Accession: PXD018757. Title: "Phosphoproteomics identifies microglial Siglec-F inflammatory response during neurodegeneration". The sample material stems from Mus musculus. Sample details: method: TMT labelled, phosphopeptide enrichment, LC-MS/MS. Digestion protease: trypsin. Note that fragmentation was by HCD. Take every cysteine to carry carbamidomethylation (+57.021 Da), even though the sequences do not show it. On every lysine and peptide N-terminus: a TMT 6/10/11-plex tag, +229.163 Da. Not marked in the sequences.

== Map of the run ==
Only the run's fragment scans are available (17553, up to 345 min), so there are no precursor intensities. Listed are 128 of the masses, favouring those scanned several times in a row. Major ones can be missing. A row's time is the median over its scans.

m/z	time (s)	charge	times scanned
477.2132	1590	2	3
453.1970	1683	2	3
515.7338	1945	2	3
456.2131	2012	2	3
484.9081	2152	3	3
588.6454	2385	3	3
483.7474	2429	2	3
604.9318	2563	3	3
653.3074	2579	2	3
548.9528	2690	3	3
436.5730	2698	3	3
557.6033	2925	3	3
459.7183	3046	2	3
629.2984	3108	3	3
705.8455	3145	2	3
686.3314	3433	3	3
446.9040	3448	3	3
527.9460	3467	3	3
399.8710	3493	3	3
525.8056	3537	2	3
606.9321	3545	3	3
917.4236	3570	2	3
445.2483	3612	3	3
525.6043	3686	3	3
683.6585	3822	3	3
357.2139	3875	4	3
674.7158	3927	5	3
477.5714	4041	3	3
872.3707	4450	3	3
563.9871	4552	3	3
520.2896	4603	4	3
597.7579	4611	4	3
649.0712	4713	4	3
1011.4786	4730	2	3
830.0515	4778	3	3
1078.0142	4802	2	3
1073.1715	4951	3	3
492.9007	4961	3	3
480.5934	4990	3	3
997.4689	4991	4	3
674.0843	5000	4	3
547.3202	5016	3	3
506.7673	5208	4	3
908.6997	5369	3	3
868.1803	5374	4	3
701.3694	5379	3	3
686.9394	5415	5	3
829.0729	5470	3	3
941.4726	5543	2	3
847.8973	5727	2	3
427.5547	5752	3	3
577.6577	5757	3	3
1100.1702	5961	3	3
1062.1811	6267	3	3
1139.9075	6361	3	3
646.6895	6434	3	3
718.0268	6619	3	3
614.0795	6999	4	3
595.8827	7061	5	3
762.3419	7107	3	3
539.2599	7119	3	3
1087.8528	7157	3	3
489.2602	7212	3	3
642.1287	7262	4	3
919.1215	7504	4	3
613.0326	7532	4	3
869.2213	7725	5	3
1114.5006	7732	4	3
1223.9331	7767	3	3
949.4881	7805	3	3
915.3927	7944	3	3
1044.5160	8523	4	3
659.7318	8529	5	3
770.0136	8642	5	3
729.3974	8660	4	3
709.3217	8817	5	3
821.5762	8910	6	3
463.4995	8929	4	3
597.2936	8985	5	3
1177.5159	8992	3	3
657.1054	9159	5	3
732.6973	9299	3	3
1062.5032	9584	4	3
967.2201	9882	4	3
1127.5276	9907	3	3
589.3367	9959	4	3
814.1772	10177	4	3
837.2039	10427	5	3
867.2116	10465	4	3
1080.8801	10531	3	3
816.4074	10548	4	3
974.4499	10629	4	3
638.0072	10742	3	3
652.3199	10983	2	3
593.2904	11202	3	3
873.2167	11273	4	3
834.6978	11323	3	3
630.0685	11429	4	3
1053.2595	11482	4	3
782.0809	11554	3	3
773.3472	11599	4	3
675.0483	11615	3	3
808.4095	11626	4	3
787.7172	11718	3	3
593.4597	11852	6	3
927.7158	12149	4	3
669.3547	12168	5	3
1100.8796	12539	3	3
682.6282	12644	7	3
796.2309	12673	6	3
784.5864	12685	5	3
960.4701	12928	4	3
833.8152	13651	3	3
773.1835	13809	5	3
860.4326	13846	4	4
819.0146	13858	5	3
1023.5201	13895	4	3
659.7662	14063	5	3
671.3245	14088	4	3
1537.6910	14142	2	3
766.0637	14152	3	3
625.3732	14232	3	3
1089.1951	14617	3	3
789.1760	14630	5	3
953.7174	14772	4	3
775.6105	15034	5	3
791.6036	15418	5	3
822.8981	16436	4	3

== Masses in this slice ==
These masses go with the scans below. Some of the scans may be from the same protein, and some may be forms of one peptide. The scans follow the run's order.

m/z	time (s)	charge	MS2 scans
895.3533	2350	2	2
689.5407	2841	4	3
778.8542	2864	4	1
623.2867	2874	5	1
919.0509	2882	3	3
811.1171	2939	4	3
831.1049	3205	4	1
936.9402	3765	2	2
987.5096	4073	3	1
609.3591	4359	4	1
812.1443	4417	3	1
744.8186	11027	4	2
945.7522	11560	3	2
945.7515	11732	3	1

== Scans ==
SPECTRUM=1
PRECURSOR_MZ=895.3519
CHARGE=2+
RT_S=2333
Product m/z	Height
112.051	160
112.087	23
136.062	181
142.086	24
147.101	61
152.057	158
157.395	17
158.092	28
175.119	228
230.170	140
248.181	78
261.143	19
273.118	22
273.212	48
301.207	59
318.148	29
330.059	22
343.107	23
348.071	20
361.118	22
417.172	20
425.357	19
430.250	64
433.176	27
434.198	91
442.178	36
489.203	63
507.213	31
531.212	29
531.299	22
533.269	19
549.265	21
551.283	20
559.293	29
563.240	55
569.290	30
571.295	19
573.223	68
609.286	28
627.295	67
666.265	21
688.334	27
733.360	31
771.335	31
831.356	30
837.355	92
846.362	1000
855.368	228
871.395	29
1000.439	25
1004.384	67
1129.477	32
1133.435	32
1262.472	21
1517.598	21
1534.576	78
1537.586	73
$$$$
Interpretation: AEEEGGS[+79.9663]EEEGSDR, probability 0.99
Fragment annotation: 112.087: imm R-NH3; 158.092: y1-NH3; 175.119: y1; 230.170: intact tag; 273.118: y2-NH3; 273.212: a1; 301.207: b1; 417.172: y4-NH3; 430.250: b2; 434.198: y4; 531.299: a3; 559.293: b3; 563.240: y5; 688.334: b4; 846.362: p-H3PO4 2+; 871.395: b7-H3PO4; 1000.439: b8-H3PO4; 1004.384: y10-H3PO4; 1129.477: b9-H3PO4; 1133.435: y11-H3PO4; 1262.472: y12-H3PO4; 1517.598: b13-H3PO4

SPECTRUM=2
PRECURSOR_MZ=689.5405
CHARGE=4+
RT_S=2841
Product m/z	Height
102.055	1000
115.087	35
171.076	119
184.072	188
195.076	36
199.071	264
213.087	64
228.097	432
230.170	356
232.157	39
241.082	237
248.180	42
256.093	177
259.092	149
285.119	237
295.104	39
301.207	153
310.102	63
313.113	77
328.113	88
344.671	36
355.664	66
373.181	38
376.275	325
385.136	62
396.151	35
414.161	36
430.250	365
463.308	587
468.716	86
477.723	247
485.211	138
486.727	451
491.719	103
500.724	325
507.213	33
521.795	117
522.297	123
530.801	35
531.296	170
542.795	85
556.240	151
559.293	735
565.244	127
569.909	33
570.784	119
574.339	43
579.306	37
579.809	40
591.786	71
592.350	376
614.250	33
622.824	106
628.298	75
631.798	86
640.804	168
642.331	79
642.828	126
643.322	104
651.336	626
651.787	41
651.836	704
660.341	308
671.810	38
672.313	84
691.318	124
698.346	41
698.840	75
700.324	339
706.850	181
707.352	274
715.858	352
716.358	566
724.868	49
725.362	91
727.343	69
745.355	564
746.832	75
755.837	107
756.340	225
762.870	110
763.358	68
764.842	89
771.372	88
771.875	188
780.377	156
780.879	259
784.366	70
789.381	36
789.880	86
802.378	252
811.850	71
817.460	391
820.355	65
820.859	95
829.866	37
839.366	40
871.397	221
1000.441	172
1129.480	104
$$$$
Relative to scan 1, this peptide measures about 965.44 Da heavier. Recurring here: that scan's b1, b2 and b3.
Interpretation: AEEEGGS[+79.9663]EEEGSDRS[+79.9663]PQESK, probability 0.99
Fragment annotation: 102.055: imm E; 230.170: intact tag; 232.157: y2 2+; 241.082: int. EE-H2O; 259.092: int. EE; 301.207: b1; 376.275: y1; 430.250: b2; 463.308: y2; 521.795: y7-H3PO4 2+; 522.297: y7-H3PO4 2+ isotope; 531.296: a3; 559.293: b3; 570.784: y7 2+; 574.339: y3-H2O; 579.306: y8-H3PO4 2+; 579.809: y8-H3PO4 2+ isotope; 592.350: y3; 622.824: y9-H3PO4 2+; 628.298: y8 2+; 651.336: y10-H3PO4 2+; 651.836: y10-H3PO4 2+ isotope; 671.810: y9 2+; 691.318: y10-H2O 2+; 700.324: y10 2+; 715.858: y11-H3PO4 2+; 716.358: y11-H3PO4 2+ isotope; 727.343: b5-H2O; 745.355: b5; 755.837: y11-H2O 2+; 764.842: y11 2+; 780.377: y12-H3PO4 2+; 780.879: y12-H3PO4 2+ isotope; 784.366: b6-H2O; 802.378: b6; 817.460: y5; 820.355: y12-H2O 2+; 820.859: y12-NH3 2+; 871.397: b7-H3PO4; 1000.441: b8-H3PO4; 1129.480: b9-H3PO4

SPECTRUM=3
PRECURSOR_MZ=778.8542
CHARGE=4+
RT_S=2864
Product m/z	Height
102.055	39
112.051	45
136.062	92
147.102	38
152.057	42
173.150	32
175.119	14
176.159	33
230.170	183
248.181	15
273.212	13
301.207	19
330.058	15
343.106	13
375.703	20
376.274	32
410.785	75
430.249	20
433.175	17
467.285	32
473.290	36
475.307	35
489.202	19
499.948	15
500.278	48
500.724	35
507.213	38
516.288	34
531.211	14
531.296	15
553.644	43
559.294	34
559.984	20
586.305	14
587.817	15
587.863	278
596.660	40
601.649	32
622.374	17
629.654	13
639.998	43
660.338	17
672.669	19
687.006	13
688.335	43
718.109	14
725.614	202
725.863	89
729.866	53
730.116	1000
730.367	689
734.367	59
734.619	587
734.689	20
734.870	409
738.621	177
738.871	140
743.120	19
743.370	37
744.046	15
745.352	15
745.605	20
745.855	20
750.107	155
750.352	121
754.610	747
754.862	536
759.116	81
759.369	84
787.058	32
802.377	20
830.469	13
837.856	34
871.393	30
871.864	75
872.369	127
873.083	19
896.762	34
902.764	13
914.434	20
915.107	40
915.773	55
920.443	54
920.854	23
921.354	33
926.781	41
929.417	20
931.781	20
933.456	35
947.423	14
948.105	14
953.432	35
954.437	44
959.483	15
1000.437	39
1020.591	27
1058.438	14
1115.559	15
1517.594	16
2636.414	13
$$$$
Compared with scan 2, this peptide measures about 357.25 Da heavier. Recurring here: that scan's b1, b2, b3, b5, b6 and y1. Moved by the same mass, divided by the ion's charge: scan 2's y2 2+ to 410.785 (y3 2+ here).
Interpretation: AEEEGGS[+79.9663]EEEGSDRS[+79.9663]PQESKK, probability 0.80; alternatively AEEEGGSEEEGS[+79.9663]DRS[+79.9663]PQESKK, probability 0.05
Same sequence; the site is what is uncertain.
Fragment annotation (best match): 102.055: imm E; 230.170: intact tag; 273.212: a1; 301.207: b1; 376.274: y1; 410.785: y3 2+; 430.249: b2; 475.307: y4 2+; 499.948: y8 3+; 531.296: a3; 559.294: b3; 586.305: y11 3+; 587.863: y6 2+; 622.374: y7-H3PO4 2+; 660.338: a4; 688.335: b4; 745.352: b5; 802.377: b6; 871.393: b7-H3PO4; 920.854: b15-H3PO4 2+; 921.354: b15-H3PO4 2+ isotope; 1000.437: b8-H3PO4; 1517.594: b13-H3PO4

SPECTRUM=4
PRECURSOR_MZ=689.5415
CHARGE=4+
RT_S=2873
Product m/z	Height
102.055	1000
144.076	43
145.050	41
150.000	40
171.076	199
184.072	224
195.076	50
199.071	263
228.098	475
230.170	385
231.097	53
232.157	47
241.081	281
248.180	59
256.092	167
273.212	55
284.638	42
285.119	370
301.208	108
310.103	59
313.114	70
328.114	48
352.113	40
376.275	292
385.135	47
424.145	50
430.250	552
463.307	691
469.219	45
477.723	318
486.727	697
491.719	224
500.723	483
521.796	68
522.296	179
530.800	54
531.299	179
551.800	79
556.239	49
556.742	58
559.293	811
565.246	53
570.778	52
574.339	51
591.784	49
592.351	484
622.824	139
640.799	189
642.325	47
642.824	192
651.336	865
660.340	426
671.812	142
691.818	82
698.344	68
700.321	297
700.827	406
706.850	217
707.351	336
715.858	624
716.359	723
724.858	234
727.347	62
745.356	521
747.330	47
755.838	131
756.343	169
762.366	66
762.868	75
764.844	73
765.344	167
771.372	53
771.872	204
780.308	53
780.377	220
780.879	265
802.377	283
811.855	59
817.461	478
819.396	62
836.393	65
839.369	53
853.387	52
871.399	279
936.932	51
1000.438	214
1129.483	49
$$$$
The same precursor as scan 2. Recurring here: scan 2's y2, y2 2+, y3, y5, y7 2+, y9 2+, y10 2+ and y11 2+.
Interpretation: AEEEGGS[+79.9663]EEEGSDRS[+79.9663]PQESK, probability 0.90; alternatively AEEEGGS[+79.9663]EEEGS[+79.9663]DRSPQESK, probability 0.05
Same sequence; the site is what is uncertain.
Fragment annotation (best match): 102.055: imm E; 230.170: intact tag; 232.157: y2 2+; 273.212: a1; 301.208: b1; 376.275: y1; 430.250: b2; 463.307: y2; 521.796: y7-H3PO4 2+; 531.299: a3; 559.293: b3; 570.778: y7 2+; 574.339: y3-H2O; 592.351: y3; 622.824: y9-H3PO4 2+; 651.336: y10-H3PO4 2+; 671.812: y9 2+; 700.321: y10 2+; 700.827: y10 2+ isotope; 715.858: y11-H3PO4 2+; 716.359: y11-H3PO4 2+ isotope; 727.347: b5-H2O; 745.356: b5; 755.838: y11-H2O 2+; 756.343: y11-H2O 2+ isotope; 764.844: y11 2+; 780.377: y12-H3PO4 2+; 780.879: y12-H3PO4 2+ isotope; 802.377: b6; 817.461: y5; 871.399: b7-H3PO4; 1000.438: b8-H3PO4; 1129.483: b9-H3PO4

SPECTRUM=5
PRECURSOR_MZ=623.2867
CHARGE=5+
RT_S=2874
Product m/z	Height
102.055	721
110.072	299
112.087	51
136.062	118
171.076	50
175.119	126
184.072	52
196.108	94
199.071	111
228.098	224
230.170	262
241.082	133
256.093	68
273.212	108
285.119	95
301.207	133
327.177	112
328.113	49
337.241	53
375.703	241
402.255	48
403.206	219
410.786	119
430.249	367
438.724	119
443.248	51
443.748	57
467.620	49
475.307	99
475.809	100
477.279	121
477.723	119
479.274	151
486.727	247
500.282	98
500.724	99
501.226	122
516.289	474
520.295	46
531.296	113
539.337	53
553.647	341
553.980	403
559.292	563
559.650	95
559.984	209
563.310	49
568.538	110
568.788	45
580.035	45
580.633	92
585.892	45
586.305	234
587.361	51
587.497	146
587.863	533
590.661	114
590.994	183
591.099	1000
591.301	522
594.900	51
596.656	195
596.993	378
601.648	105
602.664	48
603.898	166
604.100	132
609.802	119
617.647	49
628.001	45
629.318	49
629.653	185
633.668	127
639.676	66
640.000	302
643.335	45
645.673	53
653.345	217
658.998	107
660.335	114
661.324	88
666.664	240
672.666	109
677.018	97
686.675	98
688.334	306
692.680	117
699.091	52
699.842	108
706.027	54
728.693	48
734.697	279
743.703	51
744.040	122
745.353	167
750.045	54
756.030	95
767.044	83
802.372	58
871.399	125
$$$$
Against scan 4, this peptide measures about 357.26 Da heavier. Recurring here: that scan's b1, b2, b3, b5 and b6. Shifted by that mass, divided by the ion's charge: scan 4's y2 2+ to 410.786 (y3 2+ here).
Interpretation: AEEEGGS[+79.9663]EEEGSDRS[+79.9663]PQESKK, probability 0.70; alternatively AEEEGGS[+79.9663]EEEGS[+79.9663]DRSPQESKK, probability 0.15; alternatively AEEEGGSEEEGS[+79.9663]DRS[+79.9663]PQESKK, probability 0.15
Same sequence; the site is what is uncertain.
Fragment annotation (best match): 102.055: imm E; 112.087: imm R-NH3; 230.170: intact tag; 273.212: a1; 301.207: b1; 402.255: a2; 410.786: y3 2+; 430.249: b2; 475.307: y4 2+; 475.809: y4 2+ isotope; 531.296: a3; 539.337: y5 2+; 559.292: b3; 586.305: y11 3+; 587.863: y6 2+; 629.318: y12 3+; 660.335: a4; 688.334: b4; 745.353: b5; 802.372: b6; 871.399: b7-H3PO4

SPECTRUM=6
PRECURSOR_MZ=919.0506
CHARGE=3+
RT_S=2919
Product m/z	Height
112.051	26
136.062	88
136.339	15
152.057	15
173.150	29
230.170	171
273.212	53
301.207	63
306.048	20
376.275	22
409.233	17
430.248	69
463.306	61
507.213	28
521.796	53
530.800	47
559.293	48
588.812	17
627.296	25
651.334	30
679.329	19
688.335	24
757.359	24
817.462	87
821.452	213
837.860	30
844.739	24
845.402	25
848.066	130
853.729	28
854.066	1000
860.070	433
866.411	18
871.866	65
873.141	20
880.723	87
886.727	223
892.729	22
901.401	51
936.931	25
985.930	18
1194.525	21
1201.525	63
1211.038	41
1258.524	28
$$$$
Same neutral mass as scan 2, in a different charge state. Shared peaks include scan 2's b1, b2, b3, y1, y2 and y5.
Interpretation: AEEEGGS[+79.9663]EEEGSDRS[+79.9663]PQESK, probability 0.80; alternatively AEEEGGS[+79.9663]EEEGS[+79.9663]DRSPQESK, probability 0.10
Same sequence; the site is what is uncertain.
Fragment annotation (best match): 230.170: intact tag; 273.212: a1; 301.207: b1; 376.275: y1; 409.233: y5 2+; 430.248: b2; 463.306: y2; 521.796: y7-H3PO4 2+; 559.293: b3; 651.334: y10-H3PO4 2+; 688.335: b4; 817.462: y5; 1258.524: b10-H3PO4

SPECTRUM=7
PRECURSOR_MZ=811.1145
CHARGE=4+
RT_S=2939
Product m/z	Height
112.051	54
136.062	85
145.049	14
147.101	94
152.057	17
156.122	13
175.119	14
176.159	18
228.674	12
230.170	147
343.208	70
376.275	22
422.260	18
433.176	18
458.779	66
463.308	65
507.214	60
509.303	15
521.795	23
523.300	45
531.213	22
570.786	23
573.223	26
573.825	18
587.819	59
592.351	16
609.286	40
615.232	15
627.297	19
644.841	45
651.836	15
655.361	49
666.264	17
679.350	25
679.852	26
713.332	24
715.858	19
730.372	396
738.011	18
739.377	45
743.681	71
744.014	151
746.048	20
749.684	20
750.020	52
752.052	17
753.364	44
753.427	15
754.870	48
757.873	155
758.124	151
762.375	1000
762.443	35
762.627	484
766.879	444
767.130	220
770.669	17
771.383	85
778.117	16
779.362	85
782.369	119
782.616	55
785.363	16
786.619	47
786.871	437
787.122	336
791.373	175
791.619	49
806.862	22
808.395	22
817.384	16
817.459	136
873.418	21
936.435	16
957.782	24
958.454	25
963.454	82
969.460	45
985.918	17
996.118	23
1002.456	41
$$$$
Relative to scan 4, the neutral mass is about 486.29 Da heavier. Recurring here: that scan's y1, y2, y3, y5 and y7 2+.
Interpretation: EKAEEEGGS[+79.9663]EEEGSDRS[+79.9663]PQESK, probability 0.90
Fragment annotation: 230.170: intact tag; 376.275: y1; 458.779: b4 2+; 463.308: y2; 521.795: y7-H3PO4 2+; 523.300: b5 2+; 570.786: y7 2+; 587.819: b6 2+; 592.351: y3; 644.841: b8 2+; 679.350: b9-H3PO4 2+; 679.852: b9-H3PO4 2+ isotope; 715.858: y11-H3PO4 2+; 786.619: p-H3PO4 4+; 806.862: p-NH3 4+; 808.395: b11-H3PO4 2+; 817.459: y5; 1002.456: b15-H3PO4 2+

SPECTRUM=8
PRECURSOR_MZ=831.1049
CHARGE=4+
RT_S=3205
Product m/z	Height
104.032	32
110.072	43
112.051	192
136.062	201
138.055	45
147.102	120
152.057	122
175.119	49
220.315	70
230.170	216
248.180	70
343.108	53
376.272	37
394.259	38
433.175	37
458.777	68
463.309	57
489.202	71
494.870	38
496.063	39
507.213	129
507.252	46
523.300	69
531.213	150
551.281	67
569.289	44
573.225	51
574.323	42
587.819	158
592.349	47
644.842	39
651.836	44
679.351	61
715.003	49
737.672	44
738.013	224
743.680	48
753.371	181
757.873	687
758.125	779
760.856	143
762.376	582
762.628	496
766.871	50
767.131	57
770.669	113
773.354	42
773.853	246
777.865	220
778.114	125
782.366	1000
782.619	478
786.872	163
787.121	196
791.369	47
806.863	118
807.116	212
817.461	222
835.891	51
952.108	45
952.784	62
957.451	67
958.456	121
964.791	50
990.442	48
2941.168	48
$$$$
Against scan 7, the neutral mass is about 79.96 Da heavier. Shared peaks include that scan's b4 2+, b5 2+, b6 2+, b8 2+, y1, y2, y3 and y5.
Interpretation: EKAEEEGGS[+79.9663]EEEGS[+79.9663]DRS[+79.9663]PQESK, probability 0.90
Fragment annotation: 230.170: intact tag; 376.272: y1; 394.259: b3 2+; 458.777: b4 2+; 463.309: y2; 523.300: b5 2+; 587.819: b6 2+; 592.349: y3; 644.842: b8 2+; 679.351: b9-H3PO4 2+; 817.461: y5

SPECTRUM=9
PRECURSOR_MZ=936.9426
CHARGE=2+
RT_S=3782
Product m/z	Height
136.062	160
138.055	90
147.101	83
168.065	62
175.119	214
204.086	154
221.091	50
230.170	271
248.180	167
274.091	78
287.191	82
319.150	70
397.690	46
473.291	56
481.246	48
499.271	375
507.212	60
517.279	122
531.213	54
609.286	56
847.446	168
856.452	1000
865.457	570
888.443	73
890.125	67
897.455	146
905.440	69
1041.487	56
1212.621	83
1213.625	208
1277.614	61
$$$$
Interpretation: no peptide assigned

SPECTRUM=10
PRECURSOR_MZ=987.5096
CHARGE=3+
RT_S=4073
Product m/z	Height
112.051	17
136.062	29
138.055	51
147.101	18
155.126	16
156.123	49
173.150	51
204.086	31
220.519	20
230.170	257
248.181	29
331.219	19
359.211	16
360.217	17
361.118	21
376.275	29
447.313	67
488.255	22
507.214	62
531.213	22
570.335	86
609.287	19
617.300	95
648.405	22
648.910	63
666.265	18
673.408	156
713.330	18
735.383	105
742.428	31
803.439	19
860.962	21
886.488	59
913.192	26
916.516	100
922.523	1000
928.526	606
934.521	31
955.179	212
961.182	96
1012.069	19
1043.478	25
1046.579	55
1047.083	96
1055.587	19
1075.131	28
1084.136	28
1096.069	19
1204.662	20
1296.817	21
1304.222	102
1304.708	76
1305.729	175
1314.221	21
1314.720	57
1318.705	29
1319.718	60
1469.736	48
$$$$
Interpretation: EEEPEAEKS[+79.9663]PVKS[+79.9663]PEAK, probability 0.90
Fragment annotation: 230.170: intact tag; 331.219: a1; 359.211: b1; 376.275: y1; 447.313: y2; 488.255: b2; 617.300: b3; 648.405: y8-H3PO4 2+; 673.408: y4; 735.383: b9-H3PO4 2+; 742.428: y5-H3PO4; 1012.069: b12-H3PO4 2+; 1043.478: b7

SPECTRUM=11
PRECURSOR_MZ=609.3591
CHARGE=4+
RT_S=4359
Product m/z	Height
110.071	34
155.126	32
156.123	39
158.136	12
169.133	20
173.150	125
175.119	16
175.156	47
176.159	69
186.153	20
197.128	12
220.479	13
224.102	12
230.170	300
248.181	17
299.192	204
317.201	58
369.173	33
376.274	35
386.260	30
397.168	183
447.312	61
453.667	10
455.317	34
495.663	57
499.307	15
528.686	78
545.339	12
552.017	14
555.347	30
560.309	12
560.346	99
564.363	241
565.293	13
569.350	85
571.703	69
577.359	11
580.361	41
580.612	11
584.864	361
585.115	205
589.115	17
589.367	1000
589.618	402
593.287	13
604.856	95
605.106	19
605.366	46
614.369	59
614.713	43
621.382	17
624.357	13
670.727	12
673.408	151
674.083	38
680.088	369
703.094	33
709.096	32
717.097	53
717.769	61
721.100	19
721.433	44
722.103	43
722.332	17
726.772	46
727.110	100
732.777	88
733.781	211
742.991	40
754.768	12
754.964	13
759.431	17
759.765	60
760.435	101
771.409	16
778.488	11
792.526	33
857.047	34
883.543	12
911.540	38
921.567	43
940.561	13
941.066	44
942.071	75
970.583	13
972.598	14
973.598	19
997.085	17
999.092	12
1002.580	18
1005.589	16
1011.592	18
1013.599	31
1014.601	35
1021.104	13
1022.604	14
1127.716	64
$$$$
Interpretation: S[+79.9663]PVEEVKPKPEAK, probability 0.99
Fragment annotation: 230.170: intact tag; 369.173: a1; 376.274: y1; 397.168: b1; 447.312: y2; 495.663: y7 3+; 528.686: y8 3+; 564.363: y6 2+; 565.293: a3; 571.703: y9 3+; 584.864: p-H3PO4 4+; 585.115: p-H3PO4 4+ isotope; 593.287: b3; 604.856: p-H2O 4+; 605.106: p-NH3 4+; 605.366: b7-H3PO4 2+; 614.713: y10 3+; 624.357: b4-H3PO4; 673.408: y4; 680.088: y12 3+; 722.332: b4; 742.991: y7 2+; 792.526: y8 2+; 857.047: y9 2+; 911.540: int. PVEEVK; 921.567: y10 2+; 1127.716: y6

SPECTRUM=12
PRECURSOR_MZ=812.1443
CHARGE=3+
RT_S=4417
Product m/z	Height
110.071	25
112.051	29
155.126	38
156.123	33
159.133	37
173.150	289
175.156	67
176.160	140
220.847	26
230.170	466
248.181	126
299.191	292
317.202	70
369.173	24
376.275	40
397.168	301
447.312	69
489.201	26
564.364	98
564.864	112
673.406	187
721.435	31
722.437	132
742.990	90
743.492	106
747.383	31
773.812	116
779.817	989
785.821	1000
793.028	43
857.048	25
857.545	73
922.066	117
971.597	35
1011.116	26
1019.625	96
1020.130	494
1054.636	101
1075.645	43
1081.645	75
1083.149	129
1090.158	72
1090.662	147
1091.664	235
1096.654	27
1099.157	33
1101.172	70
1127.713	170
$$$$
Same neutral mass as scan 11, in a different charge state. Recurring here: that scan's b1, y1, y2, y4, y6, y6 2+, y7 2+ and y9 2+.
Interpretation: S[+79.9663]PVEEVKPKPEAK, probability 0.99
Fragment annotation: 230.170: intact tag; 369.173: a1; 376.275: y1; 397.168: b1; 447.312: y2; 564.364: y6 2+; 564.864: y6 2+ isotope; 673.406: y4; 742.990: y7 2+; 743.492: y7 2+ isotope; 857.048: y9 2+; 1011.116: y12-NH3 2+; 1019.625: y12 2+; 1127.713: y6

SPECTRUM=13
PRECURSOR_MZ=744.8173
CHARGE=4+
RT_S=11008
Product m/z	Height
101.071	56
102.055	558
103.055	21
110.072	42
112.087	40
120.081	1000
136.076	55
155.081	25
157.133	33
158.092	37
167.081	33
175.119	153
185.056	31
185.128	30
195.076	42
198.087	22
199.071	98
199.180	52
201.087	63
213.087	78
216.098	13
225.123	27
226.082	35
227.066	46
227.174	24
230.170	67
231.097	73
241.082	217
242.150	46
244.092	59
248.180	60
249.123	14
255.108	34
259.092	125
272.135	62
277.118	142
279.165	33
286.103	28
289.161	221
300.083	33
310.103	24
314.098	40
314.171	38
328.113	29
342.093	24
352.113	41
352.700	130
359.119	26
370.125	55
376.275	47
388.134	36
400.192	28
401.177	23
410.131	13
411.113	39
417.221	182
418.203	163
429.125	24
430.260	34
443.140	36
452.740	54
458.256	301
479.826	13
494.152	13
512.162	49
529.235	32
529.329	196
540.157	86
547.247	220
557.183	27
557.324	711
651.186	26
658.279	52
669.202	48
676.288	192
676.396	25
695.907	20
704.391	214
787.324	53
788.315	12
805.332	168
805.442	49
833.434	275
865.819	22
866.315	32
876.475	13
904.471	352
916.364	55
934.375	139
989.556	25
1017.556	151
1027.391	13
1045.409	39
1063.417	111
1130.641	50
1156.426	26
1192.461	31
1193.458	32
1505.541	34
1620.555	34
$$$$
Interpretation: GGNVFEALIQDDS[+79.9663]EEEEEEEENR, probability 0.99
Fragment annotation: 101.071: imm Q; 102.055: imm E; 112.087: imm R-NH3; 120.081: imm F; 157.133: int. AL-CO; 158.092: y1-NH3; 175.119: y1; 185.128: int. AL; 199.180: int. LI-CO; 201.087: int. EA; 216.098: int. QD-CO; 227.174: int. LI; 230.170: intact tag; 231.097: int. EE-CO; 241.082: int. EE-H2O; 242.150: int. IQ; 244.092: int. QD; 249.123: int. FE-CO; 259.092: int. EE; 272.135: y2-NH3; 277.118: int. FE; 289.161: y2; 314.171: int. EAL; 359.119: int. QDD; 370.125: int. EEE-H2O; 388.134: int. EEE; 400.192: y3-H2O; 401.177: y3-NH3; 418.203: y3; 430.260: a3; 458.256: b3; 529.235: y4-H2O; 529.329: a4; 547.247: y4; 557.324: b4; 658.279: y5-H2O; 676.288: y5; 676.396: a5; 704.391: b5; 787.324: y6-H2O; 805.332: y6; 805.442: a6; 833.434: b6; 876.475: a7; 904.471: b7; 916.364: y7-H2O; 934.375: y7; 989.556: a8; 1017.556: b8; 1045.409: y8-H2O; 1063.417: y8; 1130.641: b9; 1192.461: y9; 1193.458: y9 isotope; 1505.541: y12-H3PO4

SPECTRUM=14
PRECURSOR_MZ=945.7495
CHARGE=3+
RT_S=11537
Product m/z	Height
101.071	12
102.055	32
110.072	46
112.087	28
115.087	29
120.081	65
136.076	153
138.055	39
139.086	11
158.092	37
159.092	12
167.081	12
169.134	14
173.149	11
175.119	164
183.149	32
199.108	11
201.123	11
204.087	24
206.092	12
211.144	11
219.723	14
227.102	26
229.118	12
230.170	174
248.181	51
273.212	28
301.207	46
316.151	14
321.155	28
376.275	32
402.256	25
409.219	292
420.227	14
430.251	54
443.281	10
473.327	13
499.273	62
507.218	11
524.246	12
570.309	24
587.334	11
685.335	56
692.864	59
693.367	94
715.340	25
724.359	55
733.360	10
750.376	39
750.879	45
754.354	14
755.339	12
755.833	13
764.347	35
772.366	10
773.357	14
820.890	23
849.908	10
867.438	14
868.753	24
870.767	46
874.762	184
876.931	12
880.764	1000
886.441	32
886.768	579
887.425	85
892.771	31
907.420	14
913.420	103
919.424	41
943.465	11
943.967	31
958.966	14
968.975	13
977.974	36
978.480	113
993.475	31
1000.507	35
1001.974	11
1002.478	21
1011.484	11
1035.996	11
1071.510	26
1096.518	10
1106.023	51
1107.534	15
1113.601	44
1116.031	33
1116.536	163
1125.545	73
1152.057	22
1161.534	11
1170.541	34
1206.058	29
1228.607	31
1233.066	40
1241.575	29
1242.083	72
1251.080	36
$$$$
Interpretation: AES[+79.9663]ADSLGS[+79.9663]EDRDLLYSIDAYR, probability 0.55; alternatively AES[+79.9663]ADS[+79.9663]LGSEDRDLLYSIDAYR, probability 0.40
Same sequence; the site is what is uncertain.
Fragment annotation (best match): 102.055: imm E; 112.087: imm R-NH3; 136.076: imm Y; 158.092: y1-NH3; 175.119: y1; 230.170: intact tag; 273.212: a1; 301.207: b1; 316.151: int. DSL; 321.155: y2-NH3; 402.256: a2; 409.219: y3; 430.251: b2; 499.273: b3-H3PO4; 507.218: y4-NH3; 524.246: y4; 570.309: b4-H3PO4; 685.335: b5-H3PO4; 692.864: y11 2+; 693.367: y11 2+ isotope; 724.359: y6; 750.376: y12 2+; 750.879: y12 2+ isotope; 772.366: b6-H3PO4; 887.425: y7; 977.974: y17-H3PO4 2+; 1000.507: y8; 1113.601: y9

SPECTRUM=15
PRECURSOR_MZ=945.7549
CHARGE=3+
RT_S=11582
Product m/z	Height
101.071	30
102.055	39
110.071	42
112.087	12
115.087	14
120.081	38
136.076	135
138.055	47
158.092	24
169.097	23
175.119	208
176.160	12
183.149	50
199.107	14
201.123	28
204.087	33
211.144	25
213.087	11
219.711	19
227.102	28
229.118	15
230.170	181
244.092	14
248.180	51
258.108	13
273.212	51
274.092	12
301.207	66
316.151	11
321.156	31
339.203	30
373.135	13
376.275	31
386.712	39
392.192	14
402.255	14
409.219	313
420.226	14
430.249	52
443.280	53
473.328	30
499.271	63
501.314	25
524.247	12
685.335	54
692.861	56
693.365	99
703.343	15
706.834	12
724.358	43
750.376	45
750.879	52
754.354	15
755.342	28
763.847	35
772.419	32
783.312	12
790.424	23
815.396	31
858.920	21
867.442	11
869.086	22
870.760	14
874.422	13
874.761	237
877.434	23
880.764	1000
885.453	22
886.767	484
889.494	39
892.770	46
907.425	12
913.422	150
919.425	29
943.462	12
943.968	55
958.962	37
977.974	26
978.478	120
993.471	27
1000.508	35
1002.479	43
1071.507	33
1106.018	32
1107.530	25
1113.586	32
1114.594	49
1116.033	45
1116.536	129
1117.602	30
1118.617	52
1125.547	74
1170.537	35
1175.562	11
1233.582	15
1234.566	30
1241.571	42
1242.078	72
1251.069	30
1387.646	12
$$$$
Interpretation: AES[+79.9663]ADS[+79.9663]LGSEDRDLLYSIDAYR, probability 0.60; alternatively AES[+79.9663]ADSLGS[+79.9663]EDRDLLYSIDAYR, probability 0.35
Same sequence; the site is what is uncertain.
Fragment annotation (best match): 102.055: imm E; 112.087: imm R-NH3; 136.076: imm Y; 158.092: y1-NH3; 175.119: y1; 230.170: intact tag; 273.212: a1; 301.207: b1; 316.151: int. SID; 321.156: y2-NH3; 392.192: y3-NH3; 402.255: a2; 409.219: y3; 430.249: b2; 499.271: b3-H3PO4; 524.247: y4; 685.335: b5-H3PO4; 692.861: y11 2+; 724.358: y6; 750.376: y12 2+; 750.879: y12 2+ isotope; 783.312: b5; 943.462: y16 2+; 977.974: y17-H3PO4 2+; 1000.508: y8; 1113.586: y9

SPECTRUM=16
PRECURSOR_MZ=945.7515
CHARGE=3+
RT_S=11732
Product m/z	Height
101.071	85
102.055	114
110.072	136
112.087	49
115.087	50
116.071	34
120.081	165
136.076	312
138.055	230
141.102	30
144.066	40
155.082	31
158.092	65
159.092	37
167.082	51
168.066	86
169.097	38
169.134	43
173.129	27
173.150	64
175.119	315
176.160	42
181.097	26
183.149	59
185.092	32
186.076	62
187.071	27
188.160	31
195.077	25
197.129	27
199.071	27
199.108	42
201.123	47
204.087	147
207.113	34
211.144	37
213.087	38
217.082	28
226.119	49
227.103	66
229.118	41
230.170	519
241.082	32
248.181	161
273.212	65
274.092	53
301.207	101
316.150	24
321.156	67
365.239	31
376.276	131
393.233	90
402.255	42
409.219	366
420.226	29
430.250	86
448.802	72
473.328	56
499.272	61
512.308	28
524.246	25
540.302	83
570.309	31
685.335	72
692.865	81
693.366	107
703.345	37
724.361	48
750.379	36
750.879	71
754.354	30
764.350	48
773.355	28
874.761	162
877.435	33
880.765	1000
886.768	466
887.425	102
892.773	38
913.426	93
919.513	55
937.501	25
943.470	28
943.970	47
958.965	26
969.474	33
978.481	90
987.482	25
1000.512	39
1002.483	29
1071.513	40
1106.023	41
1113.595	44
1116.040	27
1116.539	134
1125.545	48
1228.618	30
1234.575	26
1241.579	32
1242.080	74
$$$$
Interpretation: AES[+79.9663]ADS[+79.9663]LGSEDRDLLYSIDAYR, probability 0.85; alternatively AESADS[+79.9663]LGS[+79.9663]EDRDLLYSIDAYR, probability 0.05; alternatively AES[+79.9663]ADSLGS[+79.9663]EDRDLLYSIDAYR, probability 0.05
Same sequence; the site is what is uncertain.
Fragment annotation (best match): 102.055: imm E; 112.087: imm R-NH3; 136.076: imm Y; 158.092: y1-NH3; 175.119: y1; 230.170: intact tag; 273.212: a1; 301.207: b1; 316.150: int. SID; 321.156: y2-NH3; 402.255: a2; 409.219: y3; 430.250: b2; 499.272: b3-H3PO4; 524.246: y4; 570.309: b4-H3PO4; 685.335: b5-H3PO4; 692.865: y11 2+; 693.366: y11 2+ isotope; 724.361: y6; 750.379: y12 2+; 887.425: y7; 943.470: y16 2+; 943.970: y16 2+ isotope; 1000.512: y8; 1113.595: y9; 1228.618: y10

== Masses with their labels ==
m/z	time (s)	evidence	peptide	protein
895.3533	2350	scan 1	AEEEGGS[+79.9663]EEEGSDR	Nefm
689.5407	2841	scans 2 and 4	AEEEGGS[+79.9663]EEEGSDRS[+79.9663]PQESK	Nefm
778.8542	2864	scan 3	AEEEGGS[+79.9663]EEEGSDRS[+79.9663]PQESKK (site uncertain)	Nefm
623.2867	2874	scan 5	AEEEGGS[+79.9663]EEEGSDRS[+79.9663]PQESKK (site uncertain)	Nefm
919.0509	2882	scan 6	AEEEGGS[+79.9663]EEEGSDRS[+79.9663]PQESK (site uncertain)	Nefm
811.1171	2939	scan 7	EKAEEEGGS[+79.9663]EEEGSDRS[+79.9663]PQESK	Nefm
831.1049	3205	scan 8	EKAEEEGGS[+79.9663]EEEGS[+79.9663]DRS[+79.9663]PQESK	Nefm
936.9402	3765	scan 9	unlabelled	-
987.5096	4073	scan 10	EEEPEAEKS[+79.9663]PVKS[+79.9663]PEAK	Nefm
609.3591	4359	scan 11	S[+79.9663]PVEEVKPKPEAK	Nefm
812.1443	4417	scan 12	S[+79.9663]PVEEVKPKPEAK	Nefm
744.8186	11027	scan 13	GGNVFEALIQDDS[+79.9663]EEEEEEEENR	Abcf1
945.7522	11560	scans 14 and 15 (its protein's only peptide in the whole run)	AES[+79.9663]ADS[+79.9663]LGSEDRDLLYSIDAYR (site uncertain)	Anln (rests on one peptide)
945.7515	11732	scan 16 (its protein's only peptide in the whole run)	AES[+79.9663]ADS[+79.9663]LGSEDRDLLYSIDAYR (site uncertain)	Anln (rests on one peptide)

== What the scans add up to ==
- Scans 1, 2, 3, 4, 5, 6, 7, 8, 10, 11 and 12: 6 peptides of Neurofilament medium polypeptide (Nefm, P08553). These scans cover residues 494-510, 610-622 and 707-729 of its 848 residues.